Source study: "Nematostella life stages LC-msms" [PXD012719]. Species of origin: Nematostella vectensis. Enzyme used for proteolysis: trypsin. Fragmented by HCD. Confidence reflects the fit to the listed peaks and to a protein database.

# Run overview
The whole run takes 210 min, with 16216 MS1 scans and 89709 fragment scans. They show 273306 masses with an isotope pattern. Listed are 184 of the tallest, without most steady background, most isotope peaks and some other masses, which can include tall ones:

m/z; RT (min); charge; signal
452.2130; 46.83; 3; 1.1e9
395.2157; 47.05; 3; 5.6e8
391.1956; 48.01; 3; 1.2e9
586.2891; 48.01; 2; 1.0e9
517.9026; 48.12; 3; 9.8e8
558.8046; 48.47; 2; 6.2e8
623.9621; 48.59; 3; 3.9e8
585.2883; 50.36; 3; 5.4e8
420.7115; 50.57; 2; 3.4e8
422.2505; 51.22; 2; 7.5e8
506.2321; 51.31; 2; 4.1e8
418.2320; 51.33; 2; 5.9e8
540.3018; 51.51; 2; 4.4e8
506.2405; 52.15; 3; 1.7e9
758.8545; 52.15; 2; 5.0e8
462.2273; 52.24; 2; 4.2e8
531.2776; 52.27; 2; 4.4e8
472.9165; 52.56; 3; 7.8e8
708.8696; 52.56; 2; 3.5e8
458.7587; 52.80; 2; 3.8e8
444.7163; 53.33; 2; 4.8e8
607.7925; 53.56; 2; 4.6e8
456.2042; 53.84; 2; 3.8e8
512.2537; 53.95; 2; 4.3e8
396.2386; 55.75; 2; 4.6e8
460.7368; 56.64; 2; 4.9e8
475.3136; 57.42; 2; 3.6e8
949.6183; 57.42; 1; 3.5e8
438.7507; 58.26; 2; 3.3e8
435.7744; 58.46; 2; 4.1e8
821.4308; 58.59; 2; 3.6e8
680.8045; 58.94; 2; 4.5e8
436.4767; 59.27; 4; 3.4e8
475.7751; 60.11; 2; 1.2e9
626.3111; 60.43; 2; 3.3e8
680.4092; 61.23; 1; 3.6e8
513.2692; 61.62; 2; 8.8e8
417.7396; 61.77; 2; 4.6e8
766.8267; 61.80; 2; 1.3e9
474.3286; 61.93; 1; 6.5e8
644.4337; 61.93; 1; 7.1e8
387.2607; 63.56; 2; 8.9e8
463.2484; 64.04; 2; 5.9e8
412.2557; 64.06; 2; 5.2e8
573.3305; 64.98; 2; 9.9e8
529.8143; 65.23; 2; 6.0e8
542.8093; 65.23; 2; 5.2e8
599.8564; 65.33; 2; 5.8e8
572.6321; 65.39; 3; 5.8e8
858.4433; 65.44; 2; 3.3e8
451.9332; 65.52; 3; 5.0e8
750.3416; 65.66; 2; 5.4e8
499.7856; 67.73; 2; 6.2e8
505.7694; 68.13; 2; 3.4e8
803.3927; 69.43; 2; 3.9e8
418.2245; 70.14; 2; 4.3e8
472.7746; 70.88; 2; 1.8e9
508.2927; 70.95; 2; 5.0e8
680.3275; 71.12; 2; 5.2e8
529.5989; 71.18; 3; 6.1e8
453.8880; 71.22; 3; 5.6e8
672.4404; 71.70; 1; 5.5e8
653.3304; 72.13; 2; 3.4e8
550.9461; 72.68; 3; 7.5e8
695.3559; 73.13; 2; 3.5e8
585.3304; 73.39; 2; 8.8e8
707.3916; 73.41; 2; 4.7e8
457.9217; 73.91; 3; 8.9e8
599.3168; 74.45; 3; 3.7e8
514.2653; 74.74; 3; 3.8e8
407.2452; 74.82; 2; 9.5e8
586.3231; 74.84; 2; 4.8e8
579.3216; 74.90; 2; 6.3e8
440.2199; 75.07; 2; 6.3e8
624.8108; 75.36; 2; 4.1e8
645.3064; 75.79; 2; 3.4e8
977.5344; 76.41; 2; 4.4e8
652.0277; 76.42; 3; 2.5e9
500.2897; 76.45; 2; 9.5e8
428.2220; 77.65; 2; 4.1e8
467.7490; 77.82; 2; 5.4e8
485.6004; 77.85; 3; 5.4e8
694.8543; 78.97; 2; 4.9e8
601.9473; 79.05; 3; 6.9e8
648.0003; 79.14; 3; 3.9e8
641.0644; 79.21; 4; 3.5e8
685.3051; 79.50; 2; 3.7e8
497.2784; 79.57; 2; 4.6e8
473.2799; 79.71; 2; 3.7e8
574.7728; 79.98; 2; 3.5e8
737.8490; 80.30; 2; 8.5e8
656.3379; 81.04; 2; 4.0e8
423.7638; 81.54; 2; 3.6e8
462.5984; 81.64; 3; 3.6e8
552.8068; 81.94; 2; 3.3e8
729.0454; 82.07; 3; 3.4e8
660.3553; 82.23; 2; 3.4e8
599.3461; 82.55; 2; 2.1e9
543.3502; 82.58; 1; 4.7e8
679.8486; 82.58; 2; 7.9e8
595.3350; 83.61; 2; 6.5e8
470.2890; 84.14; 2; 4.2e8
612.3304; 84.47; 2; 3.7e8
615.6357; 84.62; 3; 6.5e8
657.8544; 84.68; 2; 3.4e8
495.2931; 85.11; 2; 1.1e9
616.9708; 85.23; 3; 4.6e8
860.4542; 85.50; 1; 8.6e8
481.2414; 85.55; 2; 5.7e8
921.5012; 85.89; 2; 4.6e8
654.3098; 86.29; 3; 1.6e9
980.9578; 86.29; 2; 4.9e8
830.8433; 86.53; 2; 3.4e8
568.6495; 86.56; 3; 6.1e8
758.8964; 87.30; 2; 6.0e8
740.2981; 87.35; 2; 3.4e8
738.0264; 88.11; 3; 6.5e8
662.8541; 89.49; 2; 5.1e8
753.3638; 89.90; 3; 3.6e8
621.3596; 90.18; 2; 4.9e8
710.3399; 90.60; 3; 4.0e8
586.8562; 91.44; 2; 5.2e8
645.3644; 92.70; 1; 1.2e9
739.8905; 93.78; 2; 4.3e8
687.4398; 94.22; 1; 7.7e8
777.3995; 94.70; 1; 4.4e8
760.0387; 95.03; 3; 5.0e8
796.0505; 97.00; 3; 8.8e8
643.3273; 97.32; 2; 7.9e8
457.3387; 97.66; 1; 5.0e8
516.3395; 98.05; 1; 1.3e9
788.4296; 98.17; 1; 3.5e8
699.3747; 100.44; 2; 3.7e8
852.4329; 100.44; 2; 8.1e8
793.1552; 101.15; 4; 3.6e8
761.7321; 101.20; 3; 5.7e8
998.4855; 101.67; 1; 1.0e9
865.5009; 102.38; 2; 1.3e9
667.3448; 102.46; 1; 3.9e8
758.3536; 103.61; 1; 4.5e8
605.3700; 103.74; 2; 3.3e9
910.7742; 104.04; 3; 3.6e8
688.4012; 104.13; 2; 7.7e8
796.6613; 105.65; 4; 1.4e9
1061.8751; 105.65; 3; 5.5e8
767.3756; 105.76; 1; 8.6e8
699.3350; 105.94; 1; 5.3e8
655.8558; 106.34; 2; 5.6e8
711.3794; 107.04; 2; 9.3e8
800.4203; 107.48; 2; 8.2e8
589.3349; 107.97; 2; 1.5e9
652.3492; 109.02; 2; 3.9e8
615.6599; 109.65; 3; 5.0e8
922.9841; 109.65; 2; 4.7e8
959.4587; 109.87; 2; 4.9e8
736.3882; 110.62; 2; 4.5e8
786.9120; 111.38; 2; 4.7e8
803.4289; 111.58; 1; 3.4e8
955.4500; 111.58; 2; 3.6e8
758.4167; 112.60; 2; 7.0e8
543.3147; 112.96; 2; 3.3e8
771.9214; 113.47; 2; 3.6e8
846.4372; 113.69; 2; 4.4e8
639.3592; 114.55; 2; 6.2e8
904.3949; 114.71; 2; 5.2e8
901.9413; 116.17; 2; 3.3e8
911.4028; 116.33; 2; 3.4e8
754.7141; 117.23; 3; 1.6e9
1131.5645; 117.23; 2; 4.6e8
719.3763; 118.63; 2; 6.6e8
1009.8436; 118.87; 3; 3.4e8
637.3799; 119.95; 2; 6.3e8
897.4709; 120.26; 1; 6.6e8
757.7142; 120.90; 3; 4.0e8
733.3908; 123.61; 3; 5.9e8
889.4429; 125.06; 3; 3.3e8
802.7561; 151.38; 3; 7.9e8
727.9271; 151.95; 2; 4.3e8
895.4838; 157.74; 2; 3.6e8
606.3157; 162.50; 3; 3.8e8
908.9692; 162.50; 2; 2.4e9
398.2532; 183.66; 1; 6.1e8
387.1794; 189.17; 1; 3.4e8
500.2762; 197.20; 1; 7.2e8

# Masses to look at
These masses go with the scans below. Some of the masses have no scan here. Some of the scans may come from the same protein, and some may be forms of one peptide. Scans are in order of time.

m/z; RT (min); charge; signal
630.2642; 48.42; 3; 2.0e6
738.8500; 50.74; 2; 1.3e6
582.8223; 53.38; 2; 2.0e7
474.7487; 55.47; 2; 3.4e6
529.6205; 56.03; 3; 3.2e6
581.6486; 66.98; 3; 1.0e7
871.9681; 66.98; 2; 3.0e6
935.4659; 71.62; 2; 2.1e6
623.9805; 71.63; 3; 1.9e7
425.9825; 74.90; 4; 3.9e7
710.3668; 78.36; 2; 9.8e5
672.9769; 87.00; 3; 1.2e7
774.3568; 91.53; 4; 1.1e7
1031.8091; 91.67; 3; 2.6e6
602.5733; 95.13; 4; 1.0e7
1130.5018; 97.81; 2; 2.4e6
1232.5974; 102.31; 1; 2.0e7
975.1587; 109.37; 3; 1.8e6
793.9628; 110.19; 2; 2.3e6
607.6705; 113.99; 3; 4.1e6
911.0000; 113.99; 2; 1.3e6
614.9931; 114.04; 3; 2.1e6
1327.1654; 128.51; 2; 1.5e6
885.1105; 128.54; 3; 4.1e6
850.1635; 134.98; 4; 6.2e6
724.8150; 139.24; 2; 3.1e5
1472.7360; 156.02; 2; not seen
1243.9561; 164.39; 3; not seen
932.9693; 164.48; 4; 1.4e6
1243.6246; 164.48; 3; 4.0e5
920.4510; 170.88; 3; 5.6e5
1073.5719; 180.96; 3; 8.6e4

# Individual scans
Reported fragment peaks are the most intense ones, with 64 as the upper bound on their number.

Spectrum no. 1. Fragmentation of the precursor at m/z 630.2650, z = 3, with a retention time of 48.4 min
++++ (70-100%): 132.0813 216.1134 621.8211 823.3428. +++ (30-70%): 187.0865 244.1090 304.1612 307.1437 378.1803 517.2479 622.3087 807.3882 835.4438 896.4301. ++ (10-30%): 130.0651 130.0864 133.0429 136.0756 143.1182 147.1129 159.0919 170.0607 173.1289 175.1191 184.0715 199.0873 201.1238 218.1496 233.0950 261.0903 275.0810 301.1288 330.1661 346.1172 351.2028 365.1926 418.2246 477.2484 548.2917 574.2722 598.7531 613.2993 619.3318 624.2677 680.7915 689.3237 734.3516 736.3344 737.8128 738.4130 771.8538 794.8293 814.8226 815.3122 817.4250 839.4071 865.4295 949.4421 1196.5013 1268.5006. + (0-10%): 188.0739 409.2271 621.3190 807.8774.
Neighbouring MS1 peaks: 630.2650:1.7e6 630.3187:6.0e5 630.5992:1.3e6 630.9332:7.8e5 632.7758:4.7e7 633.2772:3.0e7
Ions assigned: y1 at 147.1129, y2 at 307.1437, y3 at 378.1803, y4 at 477.2484, y5 at 548.2917, y6 at 619.3318, y7 at 734.3516, y9 at 949.4421, y13^2+ at 680.7915, y14^2+ at 737.8128, y15^2+ at 794.8293, y16^2+ at 823.3428, b2 at 244.1090, b3 at 301.1288, y1-NH3 at 130.0864, y16-NH3^2+ at 814.8226, a2 at 216.1134, precursor-H2O^3+ at 624.2677, int. GC(+57.02)G at 275.0810, immonium C(cam) at 133.0429, immonium W at 159.0919
Candidate: GWGNNGC(+57.02)GHSQDAAVAC(+57.02)K (very high)

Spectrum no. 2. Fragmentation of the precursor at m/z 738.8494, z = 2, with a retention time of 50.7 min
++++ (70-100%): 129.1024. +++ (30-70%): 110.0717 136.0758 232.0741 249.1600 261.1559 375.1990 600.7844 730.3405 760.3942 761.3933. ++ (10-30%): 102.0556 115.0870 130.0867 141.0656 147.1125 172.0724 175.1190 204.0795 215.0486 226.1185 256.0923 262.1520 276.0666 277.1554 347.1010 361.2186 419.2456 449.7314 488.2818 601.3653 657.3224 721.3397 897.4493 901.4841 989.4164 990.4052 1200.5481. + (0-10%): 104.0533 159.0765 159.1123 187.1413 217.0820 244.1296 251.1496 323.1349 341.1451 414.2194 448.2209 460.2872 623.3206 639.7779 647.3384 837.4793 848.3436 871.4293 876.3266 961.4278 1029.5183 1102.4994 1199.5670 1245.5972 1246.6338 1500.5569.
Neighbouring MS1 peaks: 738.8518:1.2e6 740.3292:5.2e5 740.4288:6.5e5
Ions assigned: y1 at 147.1125, y2 at 261.1559, y3 at 375.1990, y4 at 488.2818, y5 at 601.3653, y7 at 901.4841, y10^2+ at 623.3206, b2 at 232.0741, b3 at 347.1010, b7 at 876.3266, b8 at 989.4164, b9 at 1102.4994, y1-H2O at 129.1024, y1-NH3 at 130.0867, y2-NH3 at 244.1296, a2 at 204.0795, precursor-NH3^2+ at 730.3405, immonium H at 110.0717, immonium Y at 136.0758
Candidate: AC(+57.02)DTQYHLINNK (very high)

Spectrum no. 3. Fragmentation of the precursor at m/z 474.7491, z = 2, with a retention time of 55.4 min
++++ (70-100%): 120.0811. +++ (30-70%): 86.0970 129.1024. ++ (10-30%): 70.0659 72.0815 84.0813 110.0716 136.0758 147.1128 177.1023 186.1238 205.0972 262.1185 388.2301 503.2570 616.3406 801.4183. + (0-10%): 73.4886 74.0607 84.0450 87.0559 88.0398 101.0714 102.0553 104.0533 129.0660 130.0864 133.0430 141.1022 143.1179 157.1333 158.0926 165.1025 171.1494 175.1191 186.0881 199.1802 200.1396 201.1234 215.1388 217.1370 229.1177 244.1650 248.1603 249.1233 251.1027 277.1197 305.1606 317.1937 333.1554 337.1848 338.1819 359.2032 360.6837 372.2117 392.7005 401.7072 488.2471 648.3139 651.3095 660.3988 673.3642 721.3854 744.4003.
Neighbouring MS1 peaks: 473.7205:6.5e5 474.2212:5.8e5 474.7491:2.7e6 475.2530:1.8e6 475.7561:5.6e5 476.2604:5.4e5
Ions assigned: y1 at 175.1191, y3 at 317.1937, y4 at 388.2301, y5 at 503.2570, y6 at 616.3406, y8 at 744.4003, y9 at 801.4183, b2 at 205.0972, b3 at 262.1185, b4 at 333.1554, y1-NH3 at 158.0926, y9-NH3^2+ at 392.7005, a2 at 177.1023, a4 at 305.1606, int. GA-CO at 101.0714, int. GA at 129.0660, int. GGA at 186.0881, int. LD-CO at 201.1234, int. LD at 229.1177, immonium L/I at 86.0970, immonium D at 88.0398, immonium F at 120.0811
Candidate: FGGALDAAAR (very high)

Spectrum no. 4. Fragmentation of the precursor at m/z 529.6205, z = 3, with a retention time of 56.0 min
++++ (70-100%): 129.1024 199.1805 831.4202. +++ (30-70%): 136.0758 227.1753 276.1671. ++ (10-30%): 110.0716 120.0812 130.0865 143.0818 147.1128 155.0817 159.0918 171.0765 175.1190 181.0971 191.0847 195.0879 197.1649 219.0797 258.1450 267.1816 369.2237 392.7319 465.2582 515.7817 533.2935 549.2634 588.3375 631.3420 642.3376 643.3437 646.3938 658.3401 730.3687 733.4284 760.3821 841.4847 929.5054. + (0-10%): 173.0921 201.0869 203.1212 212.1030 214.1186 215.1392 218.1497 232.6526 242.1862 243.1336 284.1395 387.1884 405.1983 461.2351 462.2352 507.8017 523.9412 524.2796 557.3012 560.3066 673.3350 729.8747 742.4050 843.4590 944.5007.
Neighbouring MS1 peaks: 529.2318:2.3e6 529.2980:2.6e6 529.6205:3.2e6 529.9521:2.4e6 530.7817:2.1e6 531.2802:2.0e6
Ions assigned: y1 at 147.1128, y3 at 405.1983, y4 at 533.2935, y7 at 929.5054, y7^2+ at 465.2582, y8^2+ at 515.7817, y11^2+ at 673.3350, y12^2+ at 729.8747, b2 at 242.1862, b6 at 658.3401, y1-H2O at 129.1024, y1-NH3 at 130.0865, y2-H2O at 258.1450, y3-H2O at 387.1884, b8-H2O^2+ at 462.2352, precursor-NH3^3+ at 523.9412, immonium W at 159.0918, precursor-NH3^3+ iso1 at 524.2796
Candidate: KIEADTPWLKEEK (very high)

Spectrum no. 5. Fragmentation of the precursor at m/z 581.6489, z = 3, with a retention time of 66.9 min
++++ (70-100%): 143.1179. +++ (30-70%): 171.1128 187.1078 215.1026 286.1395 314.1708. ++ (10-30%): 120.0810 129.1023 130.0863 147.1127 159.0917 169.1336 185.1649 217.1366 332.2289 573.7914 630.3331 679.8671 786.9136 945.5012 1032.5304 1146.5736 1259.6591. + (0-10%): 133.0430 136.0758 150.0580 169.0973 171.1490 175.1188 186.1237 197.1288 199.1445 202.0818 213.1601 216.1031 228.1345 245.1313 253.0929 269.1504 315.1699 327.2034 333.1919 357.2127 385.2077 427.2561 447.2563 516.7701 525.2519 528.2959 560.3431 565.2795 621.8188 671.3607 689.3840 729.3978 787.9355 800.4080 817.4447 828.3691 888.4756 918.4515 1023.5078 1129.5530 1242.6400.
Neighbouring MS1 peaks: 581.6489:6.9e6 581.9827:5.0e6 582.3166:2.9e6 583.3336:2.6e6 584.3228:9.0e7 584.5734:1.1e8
Ions assigned: y1 at 147.1127, y3 at 332.2289, y4 at 447.2563, y5 at 560.3431, y6 at 689.3840, y7 at 817.4447, y8 at 888.4756, y9 at 945.5012, y10 at 1032.5304, y10^2+ at 516.7701, y11 at 1146.5736, y11^2+ at 573.7914, y12 at 1259.6591, y12^2+ at 630.3331, y13^2+ at 679.8671, y14^2+ at 729.3978, y15^2+ at 786.9136, b2 at 171.1128, b3 at 286.1395, b4 at 385.2077, y1-H2O at 129.1023, y1-NH3 at 130.0863, y7-NH3 at 800.4080, y11-NH3 at 1129.5530, y11-NH3^2+ at 565.2795, y12-NH3 at 1242.6400, y12-NH3^2+ at 621.8188, a2 at 143.1179, a4 at 357.2127, int. VV-CO at 171.1490, int. VL-CO at 185.1649, int. GK at 186.1237, int. VD-CO at 187.1078, int. VV at 199.1445, int. NS at 202.0818, int. VL at 213.1601, int. VD at 215.1026, int. LN at 228.1345, int. VDV at 314.1708, int. VLN at 327.2034, int. DVVL at 427.2561
Candidate: AVDVVLNSGAQELDGKK (very high)

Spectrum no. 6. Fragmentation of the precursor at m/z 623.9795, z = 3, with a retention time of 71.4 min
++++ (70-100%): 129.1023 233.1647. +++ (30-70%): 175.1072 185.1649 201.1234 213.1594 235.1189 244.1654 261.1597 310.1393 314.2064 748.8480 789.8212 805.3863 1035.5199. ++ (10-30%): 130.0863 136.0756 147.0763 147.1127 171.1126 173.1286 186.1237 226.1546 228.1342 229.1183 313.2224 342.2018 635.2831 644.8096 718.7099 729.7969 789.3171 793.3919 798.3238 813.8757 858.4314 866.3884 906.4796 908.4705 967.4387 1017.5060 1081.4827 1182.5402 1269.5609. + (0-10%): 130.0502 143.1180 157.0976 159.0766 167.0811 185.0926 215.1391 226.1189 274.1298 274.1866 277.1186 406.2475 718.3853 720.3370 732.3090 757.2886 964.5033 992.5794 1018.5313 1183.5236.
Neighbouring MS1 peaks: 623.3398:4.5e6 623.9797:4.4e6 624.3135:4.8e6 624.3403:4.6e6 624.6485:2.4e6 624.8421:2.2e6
Ions assigned: y1 at 147.1127, y3 at 406.2475, y7 at 866.3884, y8 at 967.4387, y9 at 1081.4827, y10 at 1182.5402, y11 at 1269.5609, y11^2+ at 635.2831, y13^2+ at 720.3370, y14^2+ at 748.8480, y15^2+ at 805.3863, b2 at 261.1597, y1-H2O at 129.1023, y1-NH3 at 130.0863, a2 at 233.1647, int. IGG at 228.1342
Candidate: IFIGGLSTNTSEEDMKK (very high)

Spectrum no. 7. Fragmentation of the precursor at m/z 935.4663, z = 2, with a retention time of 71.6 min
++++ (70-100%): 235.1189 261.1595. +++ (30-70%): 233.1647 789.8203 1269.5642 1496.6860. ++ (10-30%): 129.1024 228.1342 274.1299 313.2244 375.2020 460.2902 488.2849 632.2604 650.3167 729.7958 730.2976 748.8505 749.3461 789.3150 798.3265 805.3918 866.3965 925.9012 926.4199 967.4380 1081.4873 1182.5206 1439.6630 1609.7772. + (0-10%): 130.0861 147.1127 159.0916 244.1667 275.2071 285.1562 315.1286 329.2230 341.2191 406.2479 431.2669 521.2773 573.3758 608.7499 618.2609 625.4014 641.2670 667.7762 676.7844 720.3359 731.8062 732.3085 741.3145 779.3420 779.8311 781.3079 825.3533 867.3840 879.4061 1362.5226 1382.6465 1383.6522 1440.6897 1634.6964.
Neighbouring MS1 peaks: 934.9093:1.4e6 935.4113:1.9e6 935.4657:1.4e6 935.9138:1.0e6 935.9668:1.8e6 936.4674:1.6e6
The same neutral mass as scan 6, in a different charge state and at about the same time. Recurring here: scan 6's y7, y8, y9, y10, y11, y13^2+, y14^2+ and y15^2+.
Ions assigned: y1 at 147.1127, y2 at 275.2071, y3 at 406.2479, y4 at 521.2773, y5 at 650.3167, y7 at 866.3965, y8 at 967.4380, y9 at 1081.4873, y10 at 1182.5206, y11 at 1269.5642, y12 at 1382.6465, y13 at 1439.6630, y13^2+ at 720.3359, y14 at 1496.6860, y14^2+ at 748.8505, y15 at 1609.7772, y15^2+ at 805.3918, b2 at 261.1595, b4 at 431.2669, b5 at 488.2849, y1-H2O at 129.1024, y1-NH3 at 130.0861, a2 at 233.1647, a5 at 460.2902, int. IGG at 228.1342, int. IGGL at 341.2191, int. FIGG at 375.2020, y14^2+ iso1 at 749.3461, y12 iso1 at 1383.6522
Candidate: IFIGGLSTNTSEEDMKK (very high)

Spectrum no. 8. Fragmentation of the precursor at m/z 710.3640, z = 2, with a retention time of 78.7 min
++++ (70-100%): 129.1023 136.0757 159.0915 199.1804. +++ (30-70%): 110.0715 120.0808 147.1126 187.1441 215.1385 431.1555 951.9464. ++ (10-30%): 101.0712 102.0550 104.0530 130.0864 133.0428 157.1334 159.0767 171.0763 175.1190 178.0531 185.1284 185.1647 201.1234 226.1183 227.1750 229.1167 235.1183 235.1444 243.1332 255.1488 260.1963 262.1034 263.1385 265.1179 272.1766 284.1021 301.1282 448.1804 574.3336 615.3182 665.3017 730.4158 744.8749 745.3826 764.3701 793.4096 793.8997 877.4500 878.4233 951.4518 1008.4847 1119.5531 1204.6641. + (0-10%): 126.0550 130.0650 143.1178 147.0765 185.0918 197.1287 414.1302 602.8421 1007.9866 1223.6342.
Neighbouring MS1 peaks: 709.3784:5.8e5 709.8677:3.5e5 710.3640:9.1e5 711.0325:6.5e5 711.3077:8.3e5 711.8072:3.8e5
Ions assigned: no assignments
Candidate: none found

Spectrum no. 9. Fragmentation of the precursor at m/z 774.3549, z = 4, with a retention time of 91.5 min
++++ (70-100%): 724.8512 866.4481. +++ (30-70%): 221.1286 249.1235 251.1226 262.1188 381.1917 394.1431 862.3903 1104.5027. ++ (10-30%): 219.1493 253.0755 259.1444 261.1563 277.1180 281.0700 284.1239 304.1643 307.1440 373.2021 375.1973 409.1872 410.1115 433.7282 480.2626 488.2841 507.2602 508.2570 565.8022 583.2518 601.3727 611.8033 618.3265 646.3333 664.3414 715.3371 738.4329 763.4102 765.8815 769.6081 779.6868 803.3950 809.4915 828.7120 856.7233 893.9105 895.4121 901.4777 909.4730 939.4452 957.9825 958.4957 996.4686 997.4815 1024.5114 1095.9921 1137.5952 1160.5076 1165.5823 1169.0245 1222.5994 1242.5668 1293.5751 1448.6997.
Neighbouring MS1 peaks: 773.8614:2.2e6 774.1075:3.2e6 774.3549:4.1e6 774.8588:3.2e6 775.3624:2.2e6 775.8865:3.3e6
Ions assigned: y2 at 261.1563, y3 at 375.1973, y4 at 488.2841, y5 at 601.3727, y6 at 738.4329, y9^2+ at 565.8022, y16^2+ at 939.4452, y17^2+ at 996.4686, y19^2+ at 1104.5027, y20^2+ at 1169.0245, y20^3+ at 779.6868, y21^2+ at 1242.5668, y21^3+ at 828.7120, y22^3+ at 862.3903, y23^3+ at 895.4121, b3 at 262.1188, b4 at 409.1872, b5 at 508.2570, y19-NH3^2+ at 1095.9921, y20-NH3^2+ at 1160.5076, a4 at 381.1917, a5 at 480.2626, precursor-NH3^4+ at 769.6081, int. GFV at 304.1643
Candidate: GFGFVTFESENSADKAC(+57.02)DTQYHLINNK isolated at M+2 (very high)

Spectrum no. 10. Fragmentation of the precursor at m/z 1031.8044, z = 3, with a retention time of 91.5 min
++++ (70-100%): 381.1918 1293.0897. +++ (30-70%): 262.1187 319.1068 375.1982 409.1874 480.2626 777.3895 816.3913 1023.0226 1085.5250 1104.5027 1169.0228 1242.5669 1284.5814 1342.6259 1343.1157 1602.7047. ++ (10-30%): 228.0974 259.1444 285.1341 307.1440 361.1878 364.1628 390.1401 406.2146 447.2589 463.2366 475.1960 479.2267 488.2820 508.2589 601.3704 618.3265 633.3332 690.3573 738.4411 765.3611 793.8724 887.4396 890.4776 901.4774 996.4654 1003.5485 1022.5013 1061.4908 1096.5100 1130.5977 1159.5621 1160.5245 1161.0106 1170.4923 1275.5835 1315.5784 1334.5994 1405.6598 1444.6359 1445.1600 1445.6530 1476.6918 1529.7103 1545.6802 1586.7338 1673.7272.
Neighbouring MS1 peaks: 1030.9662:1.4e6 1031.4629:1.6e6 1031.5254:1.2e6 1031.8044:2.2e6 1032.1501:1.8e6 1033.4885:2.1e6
Ions assigned: y3 at 375.1982, y4 at 488.2820, y5 at 601.3704, y7 at 901.4774, y9 at 1130.5977, y11 at 1405.6598, y12 at 1476.6918, y17^2+ at 996.4654, y19^2+ at 1104.5027, y20^2+ at 1169.0228, y21^2+ at 1242.5669, y22^2+ at 1293.0897, y23^2+ at 1342.6259, b3 at 262.1187, b4 at 409.1874, b5 at 508.2589, y20-NH3^2+ at 1160.5245, y22-NH3^2+ at 1284.5814, a4 at 381.1918, a5 at 480.2626, int. DKAC(+57.02) at 475.1960
Candidate: GFGFVTFESENSADKAC(+57.02)DTQYHLINNK isolated at M+1 (very high)

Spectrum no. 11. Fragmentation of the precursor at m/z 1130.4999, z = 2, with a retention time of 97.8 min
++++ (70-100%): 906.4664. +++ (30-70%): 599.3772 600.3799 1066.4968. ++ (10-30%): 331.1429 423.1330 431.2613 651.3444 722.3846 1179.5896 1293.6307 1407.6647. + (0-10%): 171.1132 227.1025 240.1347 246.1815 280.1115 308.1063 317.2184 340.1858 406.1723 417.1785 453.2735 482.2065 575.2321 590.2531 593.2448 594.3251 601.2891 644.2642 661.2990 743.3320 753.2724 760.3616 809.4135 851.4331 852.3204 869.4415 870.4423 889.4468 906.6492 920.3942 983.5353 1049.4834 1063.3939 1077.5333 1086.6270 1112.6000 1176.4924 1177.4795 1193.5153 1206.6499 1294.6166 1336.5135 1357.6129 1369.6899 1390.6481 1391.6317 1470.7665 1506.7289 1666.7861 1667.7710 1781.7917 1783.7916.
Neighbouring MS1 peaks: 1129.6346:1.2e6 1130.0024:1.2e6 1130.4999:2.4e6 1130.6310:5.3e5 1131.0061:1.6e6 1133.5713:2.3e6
Ions assigned: y2 at 246.1815, y3 at 317.2184, y4 at 431.2613, y5 at 594.3251, y6 at 651.3444, y7 at 722.3846, y8 at 809.4135, y9 at 906.4664, y10 at 1066.4968, y11 at 1179.5896, y12 at 1293.6307, y13 at 1407.6647, y14 at 1506.7289, y15 at 1666.7861, y16 at 1781.7917, b2 at 171.1132, b3 at 331.1429, b5 at 593.2448, b6 at 753.2724, b10 at 1193.5153, y9-NH3 at 889.4468, y10-NH3 at 1049.4834, y13-NH3 at 1390.6481, b5-H2O at 575.2321, b9-NH3 at 1063.3939, b10-NH3 at 1176.4924, b11-NH3 at 1336.5135, int. C(+57.02)F-CO at 280.1115, int. C(+57.02)F at 308.1063, int. AGYN at 406.1723, int. C(+57.02)FD at 423.1330, int. PSAGYN at 590.2531
Candidate: GLC(+57.02)FDC(+57.02)VNNLC(+57.02)PSAGYNAVK isolated at M+1 (very high)

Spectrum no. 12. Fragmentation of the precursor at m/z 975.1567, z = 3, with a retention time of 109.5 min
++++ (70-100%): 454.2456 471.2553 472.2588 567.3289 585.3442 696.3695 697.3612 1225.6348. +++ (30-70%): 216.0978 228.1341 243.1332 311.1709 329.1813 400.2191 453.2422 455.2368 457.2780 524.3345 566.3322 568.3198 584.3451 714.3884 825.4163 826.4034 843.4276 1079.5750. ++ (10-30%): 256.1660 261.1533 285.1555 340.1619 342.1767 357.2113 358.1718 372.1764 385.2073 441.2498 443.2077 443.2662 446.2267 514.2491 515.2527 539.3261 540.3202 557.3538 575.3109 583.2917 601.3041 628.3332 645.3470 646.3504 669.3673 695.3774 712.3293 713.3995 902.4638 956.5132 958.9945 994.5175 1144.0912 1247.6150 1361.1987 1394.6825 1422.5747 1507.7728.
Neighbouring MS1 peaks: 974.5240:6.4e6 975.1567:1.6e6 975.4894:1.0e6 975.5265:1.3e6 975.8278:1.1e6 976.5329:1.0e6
Ions assigned: y4 at 524.3345, y11^2+ at 628.3332, y16^2+ at 902.4638, y17^2+ at 958.9945, y18^2+ at 994.5175, y20^2+ at 1079.5750, y21^2+ at 1144.0912, y22^2+ at 1225.6348, y25^2+ at 1361.1987, y5-H2O^2+ at 311.1709, y7-H2O^2+ at 441.2498
Candidate: TTDGVYEGIAIGGDRYPGTTFIDHVLR (high)

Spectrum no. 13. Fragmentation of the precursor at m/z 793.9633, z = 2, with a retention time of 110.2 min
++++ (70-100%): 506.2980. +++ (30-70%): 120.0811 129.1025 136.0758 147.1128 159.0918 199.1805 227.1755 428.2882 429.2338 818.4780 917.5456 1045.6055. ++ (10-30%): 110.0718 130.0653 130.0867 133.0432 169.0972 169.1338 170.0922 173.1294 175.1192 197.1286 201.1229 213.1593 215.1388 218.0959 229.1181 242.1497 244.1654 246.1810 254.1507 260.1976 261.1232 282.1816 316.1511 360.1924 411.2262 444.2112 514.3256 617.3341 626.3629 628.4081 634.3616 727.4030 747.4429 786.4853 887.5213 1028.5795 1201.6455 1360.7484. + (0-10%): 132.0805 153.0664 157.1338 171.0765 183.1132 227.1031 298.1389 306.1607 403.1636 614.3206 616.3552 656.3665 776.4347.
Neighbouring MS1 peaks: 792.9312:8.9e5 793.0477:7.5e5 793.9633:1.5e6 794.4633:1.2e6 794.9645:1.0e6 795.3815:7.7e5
Ions assigned: y1 at 147.1128, y2 at 246.1810, y4 at 506.2980, y5 at 634.3616, y6 at 747.4429, y7 at 818.4780, y8 at 917.5456, y9 at 1045.6055, y12 at 1360.7484, b2 at 227.1755, b4 at 429.2338, y1-H2O at 129.1025, y1-NH3 at 130.0867, y5-NH3 at 617.3341, y9-NH3 at 1028.5795, b4-H2O at 411.2262, a2 at 199.1805, int. LS-CO at 173.1294, int. LS-H2O at 183.1132, int. LS at 201.1229, int. DI at 229.1181, int. IQ at 242.1497, int. PY at 261.1232, int. LSD-H2O at 298.1389, int. LSD at 316.1511, int. PYV at 360.1924, int. SDIQ at 444.2112, immonium Y at 136.0758
Candidate: ILSDIQVALQPYVK (very high)

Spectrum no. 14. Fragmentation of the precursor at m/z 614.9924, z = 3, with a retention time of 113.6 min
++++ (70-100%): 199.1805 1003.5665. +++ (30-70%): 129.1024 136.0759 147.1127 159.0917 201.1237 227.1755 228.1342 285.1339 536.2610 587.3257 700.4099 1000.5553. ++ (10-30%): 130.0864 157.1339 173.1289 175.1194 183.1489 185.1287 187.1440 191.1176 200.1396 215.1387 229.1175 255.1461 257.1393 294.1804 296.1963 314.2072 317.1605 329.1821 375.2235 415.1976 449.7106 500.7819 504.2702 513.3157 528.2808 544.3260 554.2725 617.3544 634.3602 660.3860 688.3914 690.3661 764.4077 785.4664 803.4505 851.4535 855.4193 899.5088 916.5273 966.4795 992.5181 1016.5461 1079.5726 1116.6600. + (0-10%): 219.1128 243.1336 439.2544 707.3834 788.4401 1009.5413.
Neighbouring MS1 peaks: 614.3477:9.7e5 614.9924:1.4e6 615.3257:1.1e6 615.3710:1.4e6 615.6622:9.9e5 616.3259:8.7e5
Ions assigned: y1 at 147.1127, y3 at 375.2235, y4 at 504.2702, y5 at 617.3544, y6 at 688.3914, y7 at 851.4535, y8 at 966.4795, y9 at 1079.5726, b2 at 285.1339, b5 at 554.2725, b7 at 764.4077, b8^2+ at 439.2544, b9 at 992.5181, y1-H2O at 129.1024, y1-NH3 at 130.0864, b5-H2O at 536.2610, b6-H2O^2+ at 317.1605, a2 at 257.1393, immonium Y at 136.0759
Candidate: HFPATPLLDYALEVEK (very high)

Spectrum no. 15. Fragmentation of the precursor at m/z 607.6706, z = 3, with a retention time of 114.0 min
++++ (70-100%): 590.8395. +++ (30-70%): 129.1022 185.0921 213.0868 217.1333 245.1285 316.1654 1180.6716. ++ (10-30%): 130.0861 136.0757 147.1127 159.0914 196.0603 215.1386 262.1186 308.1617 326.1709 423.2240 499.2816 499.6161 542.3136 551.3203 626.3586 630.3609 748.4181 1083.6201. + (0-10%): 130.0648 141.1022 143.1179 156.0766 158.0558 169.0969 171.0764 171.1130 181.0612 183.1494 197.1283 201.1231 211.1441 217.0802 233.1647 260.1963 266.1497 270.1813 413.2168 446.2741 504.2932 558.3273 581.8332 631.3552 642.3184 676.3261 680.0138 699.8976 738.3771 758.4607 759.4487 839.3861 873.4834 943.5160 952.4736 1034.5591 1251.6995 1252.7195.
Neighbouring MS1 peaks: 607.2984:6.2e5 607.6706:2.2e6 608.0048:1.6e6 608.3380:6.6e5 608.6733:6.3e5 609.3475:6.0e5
Ions assigned: y1 at 147.1127, y2 at 260.1963, y3 at 446.2741, y5 at 630.3609, y6 at 758.4607, y7 at 873.4834, y9 at 1083.6201, y9^2+ at 542.3136, y10 at 1180.6716, y10^2+ at 590.8395, y11 at 1251.6995, y11^2+ at 626.3586, y12^2+ at 699.8976, y13^2+ at 748.4181, y13^3+ at 499.2816, b2 at 213.0868, b3 at 326.1709, b4 at 423.2240, b7 at 738.3771, y1-H2O at 129.1022, y1-NH3 at 130.0861, y10-H2O^2+ at 581.8332, b3-H2O at 308.1617, a2 at 185.0921, int. AP-CO at 141.1022, int. AP at 169.0969, int. PL-CO at 183.1494, int. PL at 211.1441, int. PF-CO at 217.1333, int. PF at 245.1285, int. APP at 266.1497, int. PFA at 316.1654, int. PFAP at 413.2168, int. PPLDK at 551.3203, immonium W at 159.0914, y13^3+ iso1 at 499.6161
Candidate: DPLPFAPPLDKPSWLK (very high)

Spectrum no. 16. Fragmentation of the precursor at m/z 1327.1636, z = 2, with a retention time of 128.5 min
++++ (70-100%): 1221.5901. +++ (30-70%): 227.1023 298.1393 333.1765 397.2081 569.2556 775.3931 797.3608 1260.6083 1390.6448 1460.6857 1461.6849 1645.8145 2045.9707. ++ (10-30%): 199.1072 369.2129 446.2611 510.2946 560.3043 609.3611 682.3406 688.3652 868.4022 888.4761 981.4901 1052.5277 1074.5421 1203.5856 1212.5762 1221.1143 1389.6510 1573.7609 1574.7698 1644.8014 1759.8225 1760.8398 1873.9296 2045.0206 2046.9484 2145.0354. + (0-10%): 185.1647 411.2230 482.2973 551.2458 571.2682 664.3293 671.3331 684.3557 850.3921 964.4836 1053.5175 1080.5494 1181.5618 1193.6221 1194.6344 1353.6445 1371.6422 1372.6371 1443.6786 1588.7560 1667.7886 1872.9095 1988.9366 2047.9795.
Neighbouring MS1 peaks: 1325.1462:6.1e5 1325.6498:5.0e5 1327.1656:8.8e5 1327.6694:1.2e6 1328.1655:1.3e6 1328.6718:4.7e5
Ions assigned: y3 at 333.1765, y4 at 446.2611, y5 at 560.3043, y6 at 688.3652, y7 at 775.3931, y8 at 888.4761, y10 at 1074.5421, y11 at 1203.5856, y12 at 1260.6083, y13 at 1389.6510, y14 at 1460.6857, y15 at 1573.7609, y16 at 1644.8014, y17 at 1759.8225, y18 at 1872.9095, b5 at 510.2946, b6 at 609.3611, b11 at 1080.5494, y6-NH3 at 671.3331, y13-H2O at 1371.6422, y13-NH3 at 1372.6371, y24-NH3^2+ at 1212.5762, a2 at 185.1647, a5 at 482.2973, int. PEA at 298.1393, int. VPEA at 397.2081, int. PEAVGD at 569.2556, y13 iso1 at 1390.6448, y14 iso1 at 1461.6849, y15 iso1 at 1574.7698, y16 iso1 at 1645.8145, y17 iso1 at 1760.8398
Candidate: LVPEAVGDLDALAEGEGELSQNLGEK (very high)

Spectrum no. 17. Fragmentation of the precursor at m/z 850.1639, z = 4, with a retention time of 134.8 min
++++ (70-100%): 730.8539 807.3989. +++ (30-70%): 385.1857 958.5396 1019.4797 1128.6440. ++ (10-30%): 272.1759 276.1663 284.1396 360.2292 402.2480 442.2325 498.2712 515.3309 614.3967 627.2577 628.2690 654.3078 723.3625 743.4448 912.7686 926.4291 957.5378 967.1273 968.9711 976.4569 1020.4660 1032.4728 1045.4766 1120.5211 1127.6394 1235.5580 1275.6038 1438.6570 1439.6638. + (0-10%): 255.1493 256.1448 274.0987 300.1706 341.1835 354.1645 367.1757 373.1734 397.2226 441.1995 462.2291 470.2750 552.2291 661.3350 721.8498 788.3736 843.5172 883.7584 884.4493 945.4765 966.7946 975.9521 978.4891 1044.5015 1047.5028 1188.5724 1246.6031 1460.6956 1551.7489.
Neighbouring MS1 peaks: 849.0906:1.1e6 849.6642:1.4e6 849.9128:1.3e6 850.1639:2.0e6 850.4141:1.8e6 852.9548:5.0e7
Ions assigned: y2 at 276.1663, y4 at 462.2291, y7 at 807.3989, y9 at 1019.4797, y10 at 1120.5211, y11 at 1235.5580, y13 at 1460.6956, y13^2+ at 730.8539, y14^2+ at 788.3736, y16^2+ at 926.4291, y17^2+ at 975.9521, y18^2+ at 1044.5015, y22^2+ at 1246.6031, y26^3+ at 966.7946, b3 at 385.1857, b4 at 498.2712, b5 at 661.3350, b13^2+ at 723.3625, y13-H2O^2+ at 721.8498, b3-H2O at 367.1757, b28-H2O^2+ at 1551.7489, a4 at 470.2750, int. PW-CO at 256.1448, int. WL-CO at 272.1759, int. PW at 284.1396, int. WL at 300.1706, int. DPK at 341.1835, int. PWL at 397.2226, int. PKDT at 442.2325, int. PKDTPD at 654.3078, y26^3+ iso1 at 967.1273, y17^2+ iso1 at 976.4569
Candidate: TPWLYSGVGSFLHVFEDPKDTPDPTFGETR isolated at M+2 (very high)

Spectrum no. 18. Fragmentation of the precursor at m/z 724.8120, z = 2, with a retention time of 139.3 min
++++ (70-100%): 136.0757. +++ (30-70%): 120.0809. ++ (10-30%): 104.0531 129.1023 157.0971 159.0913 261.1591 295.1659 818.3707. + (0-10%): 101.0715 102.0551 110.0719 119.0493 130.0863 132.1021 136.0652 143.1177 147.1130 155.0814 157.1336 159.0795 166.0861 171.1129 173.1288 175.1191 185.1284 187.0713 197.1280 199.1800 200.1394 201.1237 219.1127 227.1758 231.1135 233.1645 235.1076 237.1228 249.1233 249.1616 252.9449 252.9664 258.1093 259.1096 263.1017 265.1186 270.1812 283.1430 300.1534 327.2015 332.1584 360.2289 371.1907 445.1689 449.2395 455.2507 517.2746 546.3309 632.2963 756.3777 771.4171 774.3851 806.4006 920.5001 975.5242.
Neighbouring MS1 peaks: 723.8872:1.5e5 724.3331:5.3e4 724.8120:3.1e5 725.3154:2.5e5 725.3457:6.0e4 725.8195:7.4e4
Ions assigned: y1 at 175.1191, y4 at 517.2746, y5 at 632.2963, y6 at 818.3707, b2 at 259.1096, b4 at 445.1689, a2 at 231.1135, immonium Q at 101.0715, immonium E at 102.0551, immonium F at 120.0809, immonium W at 159.0913
Candidate: (-17.03)-QFEGWWDVQDR (low)

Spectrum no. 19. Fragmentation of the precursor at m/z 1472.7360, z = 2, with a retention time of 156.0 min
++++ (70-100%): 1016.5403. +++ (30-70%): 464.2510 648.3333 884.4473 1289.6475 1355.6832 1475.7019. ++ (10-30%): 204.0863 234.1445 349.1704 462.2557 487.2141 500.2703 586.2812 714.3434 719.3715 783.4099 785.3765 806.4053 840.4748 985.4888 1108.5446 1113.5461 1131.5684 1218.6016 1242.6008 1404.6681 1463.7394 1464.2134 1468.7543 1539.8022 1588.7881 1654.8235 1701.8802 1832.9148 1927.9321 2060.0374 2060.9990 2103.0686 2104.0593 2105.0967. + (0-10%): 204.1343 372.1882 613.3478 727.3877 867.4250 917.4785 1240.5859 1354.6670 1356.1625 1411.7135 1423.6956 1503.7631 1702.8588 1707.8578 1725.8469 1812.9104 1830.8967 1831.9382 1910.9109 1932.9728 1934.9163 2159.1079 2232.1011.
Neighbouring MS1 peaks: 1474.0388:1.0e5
Ions assigned: y2 at 234.1445, y3 at 349.1704, y4 at 462.2557, y5 at 648.3333, y6 at 719.3715, y7 at 806.4053, y9 at 1016.5403, y10 at 1131.5684, y11 at 1218.6016, y12 at 1289.6475, y13 at 1404.6681, y14 at 1475.7019, y15 at 1588.7881, y16 at 1701.8802, y17 at 1830.8967, y19 at 2060.0374, y20 at 2159.1079, b4 at 372.1882, b5 at 487.2141, b6 at 586.2812, b7 at 714.3434, b8 at 785.3765, b9 at 884.4473, b10 at 985.4888, b11 at 1113.5461, b12 at 1242.6008, b13 at 1355.6832, b14 at 1468.7543, b15 at 1539.8022, b16 at 1654.8235, b17 at 1725.8469, b18 at 1812.9104, b19 at 1927.9321, b9-NH3 at 867.4250, b17-H2O at 1707.8578, b19-NH3 at 1910.9109, precursor-NH3^2+ at 1463.7394
Candidate: GKADDVQAVTQELLADASDPLSAWLDSK isolated at M+1 (very high)

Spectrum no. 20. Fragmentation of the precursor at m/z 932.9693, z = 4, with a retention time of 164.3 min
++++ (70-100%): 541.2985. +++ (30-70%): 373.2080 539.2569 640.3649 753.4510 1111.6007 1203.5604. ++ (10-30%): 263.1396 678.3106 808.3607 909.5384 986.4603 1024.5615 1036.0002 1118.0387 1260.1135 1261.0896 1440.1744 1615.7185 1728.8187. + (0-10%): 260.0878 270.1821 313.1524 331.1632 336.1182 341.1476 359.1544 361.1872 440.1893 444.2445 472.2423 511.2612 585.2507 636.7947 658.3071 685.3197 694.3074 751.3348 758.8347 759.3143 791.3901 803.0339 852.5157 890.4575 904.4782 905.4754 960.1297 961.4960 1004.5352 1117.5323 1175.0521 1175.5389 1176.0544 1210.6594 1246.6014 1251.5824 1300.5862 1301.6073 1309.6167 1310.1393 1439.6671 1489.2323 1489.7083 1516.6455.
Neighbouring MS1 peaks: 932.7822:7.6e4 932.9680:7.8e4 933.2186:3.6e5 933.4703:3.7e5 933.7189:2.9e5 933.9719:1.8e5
Ions assigned: y3 at 373.2080, y4 at 444.2445, y5 at 541.2985, y6 at 640.3649, y7 at 753.4510, y8 at 852.5157, y9 at 909.5384, y10 at 1024.5615, y11 at 1111.6007, y12 at 1210.6594, b5 at 440.1893, b6 at 539.2569, b8 at 751.3348, b13 at 1300.5862, b14^2+ at 694.3074, b15 at 1516.6455, b15^2+ at 758.8347, b16 at 1615.7185, b16^2+ at 808.3607, b17 at 1728.8187, b19^2+ at 986.4603, b20^2+ at 1036.0002, b21^2+ at 1117.5323, b22^2+ at 1175.0521, b23^2+ at 1203.5604, b24^2+ at 1260.1135, b25^2+ at 1309.6167, b12-H2O^2+ at 585.2507, b24-NH3^2+ at 1251.5824, a6 at 511.2612, int. SDG at 260.0878, int. VY at 263.1396, int. GLV at 270.1821, int. YDG at 336.1182, int. VSDG at 359.1544
Candidate: SSGAHVPDSFDSLSEVIKDVYDGLVSDGVIVPAPEK (very high)

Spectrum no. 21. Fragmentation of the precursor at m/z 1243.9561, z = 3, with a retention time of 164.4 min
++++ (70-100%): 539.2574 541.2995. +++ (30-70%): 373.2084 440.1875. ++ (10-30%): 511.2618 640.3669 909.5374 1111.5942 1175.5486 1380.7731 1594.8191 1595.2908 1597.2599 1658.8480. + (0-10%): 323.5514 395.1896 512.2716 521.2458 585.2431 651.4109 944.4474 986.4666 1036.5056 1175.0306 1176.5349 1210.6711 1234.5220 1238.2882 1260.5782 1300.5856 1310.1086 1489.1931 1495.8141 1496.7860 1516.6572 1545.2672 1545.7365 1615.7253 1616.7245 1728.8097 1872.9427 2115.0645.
Ions assigned: y3 at 373.2084, y5 at 541.2995, y6 at 640.3669, y9 at 909.5374, y11 at 1111.5942, y12 at 1210.6711, y14 at 1380.7731, y15 at 1495.8141, y16 at 1658.8480, y18 at 1872.9427, b5 at 440.1875, b6 at 539.2574, b13 at 1300.5856, b15 at 1516.6572, b16 at 1615.7253, b17 at 1728.8097, b19^2+ at 986.4666, b22^2+ at 1175.0306, b30^2+ at 1545.2672, b6-H2O at 521.2458, b12-H2O^2+ at 585.2431, a6 at 511.2618, int. PAPE at 395.1896, b16 iso1 at 1616.7245
Candidate: SSGAHVPDSFDSLSEVIKDVYDGLVSDGVIVPAPEK isolated at M+1 (high)

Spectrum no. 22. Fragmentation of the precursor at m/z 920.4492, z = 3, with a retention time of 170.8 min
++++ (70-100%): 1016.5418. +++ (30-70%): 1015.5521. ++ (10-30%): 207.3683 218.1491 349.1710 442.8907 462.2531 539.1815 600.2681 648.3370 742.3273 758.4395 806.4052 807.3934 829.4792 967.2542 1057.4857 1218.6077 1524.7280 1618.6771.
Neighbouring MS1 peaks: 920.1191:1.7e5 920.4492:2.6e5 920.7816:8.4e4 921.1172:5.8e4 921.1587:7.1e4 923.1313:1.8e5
Ions assigned: y3 at 349.1710, y4 at 462.2531, y5 at 648.3370, y7 at 806.4052, y9 at 1016.5418, y11 at 1218.6077, b6 at 600.2681, b10 at 1057.4857
Candidate: ADDVQAVTQELLADASDPLSAWLDSK isolated at M+1 (high)

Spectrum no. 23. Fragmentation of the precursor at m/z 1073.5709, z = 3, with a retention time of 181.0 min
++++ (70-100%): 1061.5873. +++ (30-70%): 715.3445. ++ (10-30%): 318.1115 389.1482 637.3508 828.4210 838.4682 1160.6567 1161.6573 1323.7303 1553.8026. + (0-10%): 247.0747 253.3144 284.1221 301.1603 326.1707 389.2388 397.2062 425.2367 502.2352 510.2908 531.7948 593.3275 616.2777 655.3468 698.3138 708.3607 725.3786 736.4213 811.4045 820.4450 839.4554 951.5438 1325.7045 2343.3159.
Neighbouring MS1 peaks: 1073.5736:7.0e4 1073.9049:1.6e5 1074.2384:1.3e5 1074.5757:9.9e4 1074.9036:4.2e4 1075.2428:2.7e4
Ions assigned: y3 at 389.2388, y5 at 637.3508, y6 at 736.4213, y9 at 1061.5873, y10 at 1160.6567, y11 at 1323.7303, y13 at 1553.8026, b2 at 247.0747, b3 at 318.1115, b4 at 389.1482, b5 at 502.2352, b6 at 616.2777, b7 at 715.3445, b8 at 828.4210, b7-NH3 at 698.3138, b8-NH3 at 811.4045, int. PAD at 284.1221, int. VPE at 326.1707, int. LPAD at 397.2062, int. VPEV at 425.2367, int. PADIL at 510.2908, y10 iso1 at 1161.6573
Candidate: DMAALNVLPADILTNITEYVPEVVTFIEK (very high)

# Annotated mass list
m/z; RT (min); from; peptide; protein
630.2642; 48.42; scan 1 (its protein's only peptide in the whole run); GWGNNGC(+57.02)GHSQDAAVAC(+57.02)K; SRCR domain-containing protein (A7RVH2) (rests on one peptide)
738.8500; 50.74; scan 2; AC(+57.02)DTQYHLINNK; RRM domain-containing protein (A7S8S5)
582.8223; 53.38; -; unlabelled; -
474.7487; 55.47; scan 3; FGGALDAAAR; ATP-citrate synthase (A7SFA3)
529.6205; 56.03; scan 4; KIEADTPWLKEEK; ATP-citrate synthase (A7SFA3)
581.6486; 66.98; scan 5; AVDVVLNSGAQELDGKK; RRM domain-containing protein (A7S8S5)
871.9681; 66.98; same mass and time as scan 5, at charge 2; AVDVVLNSGAQELDGKK; RRM domain-containing protein (A7S8S5)
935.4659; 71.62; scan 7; IFIGGLSTNTSEEDMKK; RRM domain-containing protein (A7S8S5)
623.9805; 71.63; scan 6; IFIGGLSTNTSEEDMKK; RRM domain-containing protein (A7S8S5)
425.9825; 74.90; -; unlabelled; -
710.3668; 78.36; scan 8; unlabelled; -
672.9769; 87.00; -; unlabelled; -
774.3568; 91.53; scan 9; GFGFVTFESENSADKAC(+57.02)DTQYHLINNK isolated at M+2; RRM domain-containing protein (A7S8S5)
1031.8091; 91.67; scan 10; GFGFVTFESENSADKAC(+57.02)DTQYHLINNK isolated at M+1; RRM domain-containing protein (A7S8S5)
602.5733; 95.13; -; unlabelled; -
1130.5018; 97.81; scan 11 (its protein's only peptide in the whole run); GLC(+57.02)FDC(+57.02)VNNLC(+57.02)PSAGYNAVK isolated at M+1; Lipase domain-containing protein (A7RIZ3) (rests on one peptide)
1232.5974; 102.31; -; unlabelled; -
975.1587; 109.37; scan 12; TTDGVYEGIAIGGDRYPGTTFIDHVLR; ATP-citrate synthase (A7SFA3)
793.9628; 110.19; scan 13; ILSDIQVALQPYVK; Cysteine--tRNA ligase, cytoplasmic (A7RID2)
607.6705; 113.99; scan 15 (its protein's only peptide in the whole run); DPLPFAPPLDKPSWLK; U1 small nuclear ribonucleoprotein 70 kDa (A7SHB5) (rests on one peptide)
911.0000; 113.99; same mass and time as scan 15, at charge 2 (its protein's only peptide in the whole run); DPLPFAPPLDKPSWLK; U1 small nuclear ribonucleoprotein 70 kDa (A7SHB5) (rests on one peptide)
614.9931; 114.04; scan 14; HFPATPLLDYALEVEK; ATP-citrate synthase (A7SFA3)
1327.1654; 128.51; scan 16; LVPEAVGDLDALAEGEGELSQNLGEK; Cysteine--tRNA ligase, cytoplasmic (A7RID2)
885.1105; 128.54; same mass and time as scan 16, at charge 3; LVPEAVGDLDALAEGEGELSQNLGEK; Cysteine--tRNA ligase, cytoplasmic (A7RID2)
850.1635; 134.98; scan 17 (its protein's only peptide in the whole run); TPWLYSGVGSFLHVFEDPKDTPDPTFGETR isolated at M+2; U1 small nuclear ribonucleoprotein 70 kDa (A7SHB5) (rests on one peptide)
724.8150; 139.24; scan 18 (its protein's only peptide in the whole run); (-17.03)-QFEGWWDVQDR (only a guess); NADH dehydrogenase [ubiquinone] 1 beta subcomplex subunit 8, mitochondrial (A7SD20), if the peptide is right (rests on one peptide)
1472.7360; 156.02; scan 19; GKADDVQAVTQELLADASDPLSAWLDSK isolated at M+1; Cysteine--tRNA ligase, cytoplasmic (A7RID2)
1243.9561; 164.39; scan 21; SSGAHVPDSFDSLSEVIKDVYDGLVSDGVIVPAPEK isolated at M+1; ATP-citrate synthase (A7SFA3)
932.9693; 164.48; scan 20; SSGAHVPDSFDSLSEVIKDVYDGLVSDGVIVPAPEK; ATP-citrate synthase (A7SFA3)
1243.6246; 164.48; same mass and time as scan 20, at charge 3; SSGAHVPDSFDSLSEVIKDVYDGLVSDGVIVPAPEK; ATP-citrate synthase (A7SFA3)
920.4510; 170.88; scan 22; ADDVQAVTQELLADASDPLSAWLDSK isolated at M+1; Cysteine--tRNA ligase, cytoplasmic (A7RID2)
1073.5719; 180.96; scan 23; DMAALNVLPADILTNITEYVPEVVTFIEK; Cysteine--tRNA ligase, cytoplasmic (A7RID2)

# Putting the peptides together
- Scans 2, 5, 6, 7, 9 and 10: 4 peptides of RRM domain-containing protein (NEMVEDRAFT_v1g108947, A7S8S5). These scans cover residues 53-69, 91-107 and 131-157 of its 186 residues.
- Scans 3, 4, 12, 14, 20 and 21: 5 peptides of ATP-citrate synthase (NEMVEDRAFT_v1g211386, A7SFA3). These scans cover residues 40-52, 658-684, 762-797, 916-925 and 978-993 of its 1089 residues.
- Scans 13, 16, 19, 22 and 23: 5 peptides of Cysteine--tRNA ligase, cytoplasmic (NEMVEDRAFT_v1g159064, A7RID2). These scans cover residues 114-127, 162-189, 214-242 and 274-299 of its 634 residues.
- Scans 15 and 17: 2 peptides of U1 small nuclear ribonucleoprotein 70 kDa (NEMVEDRAFT_v1g118365, A7SHB5). These scans cover residues 17-32 and 34-63 of its 245 residues.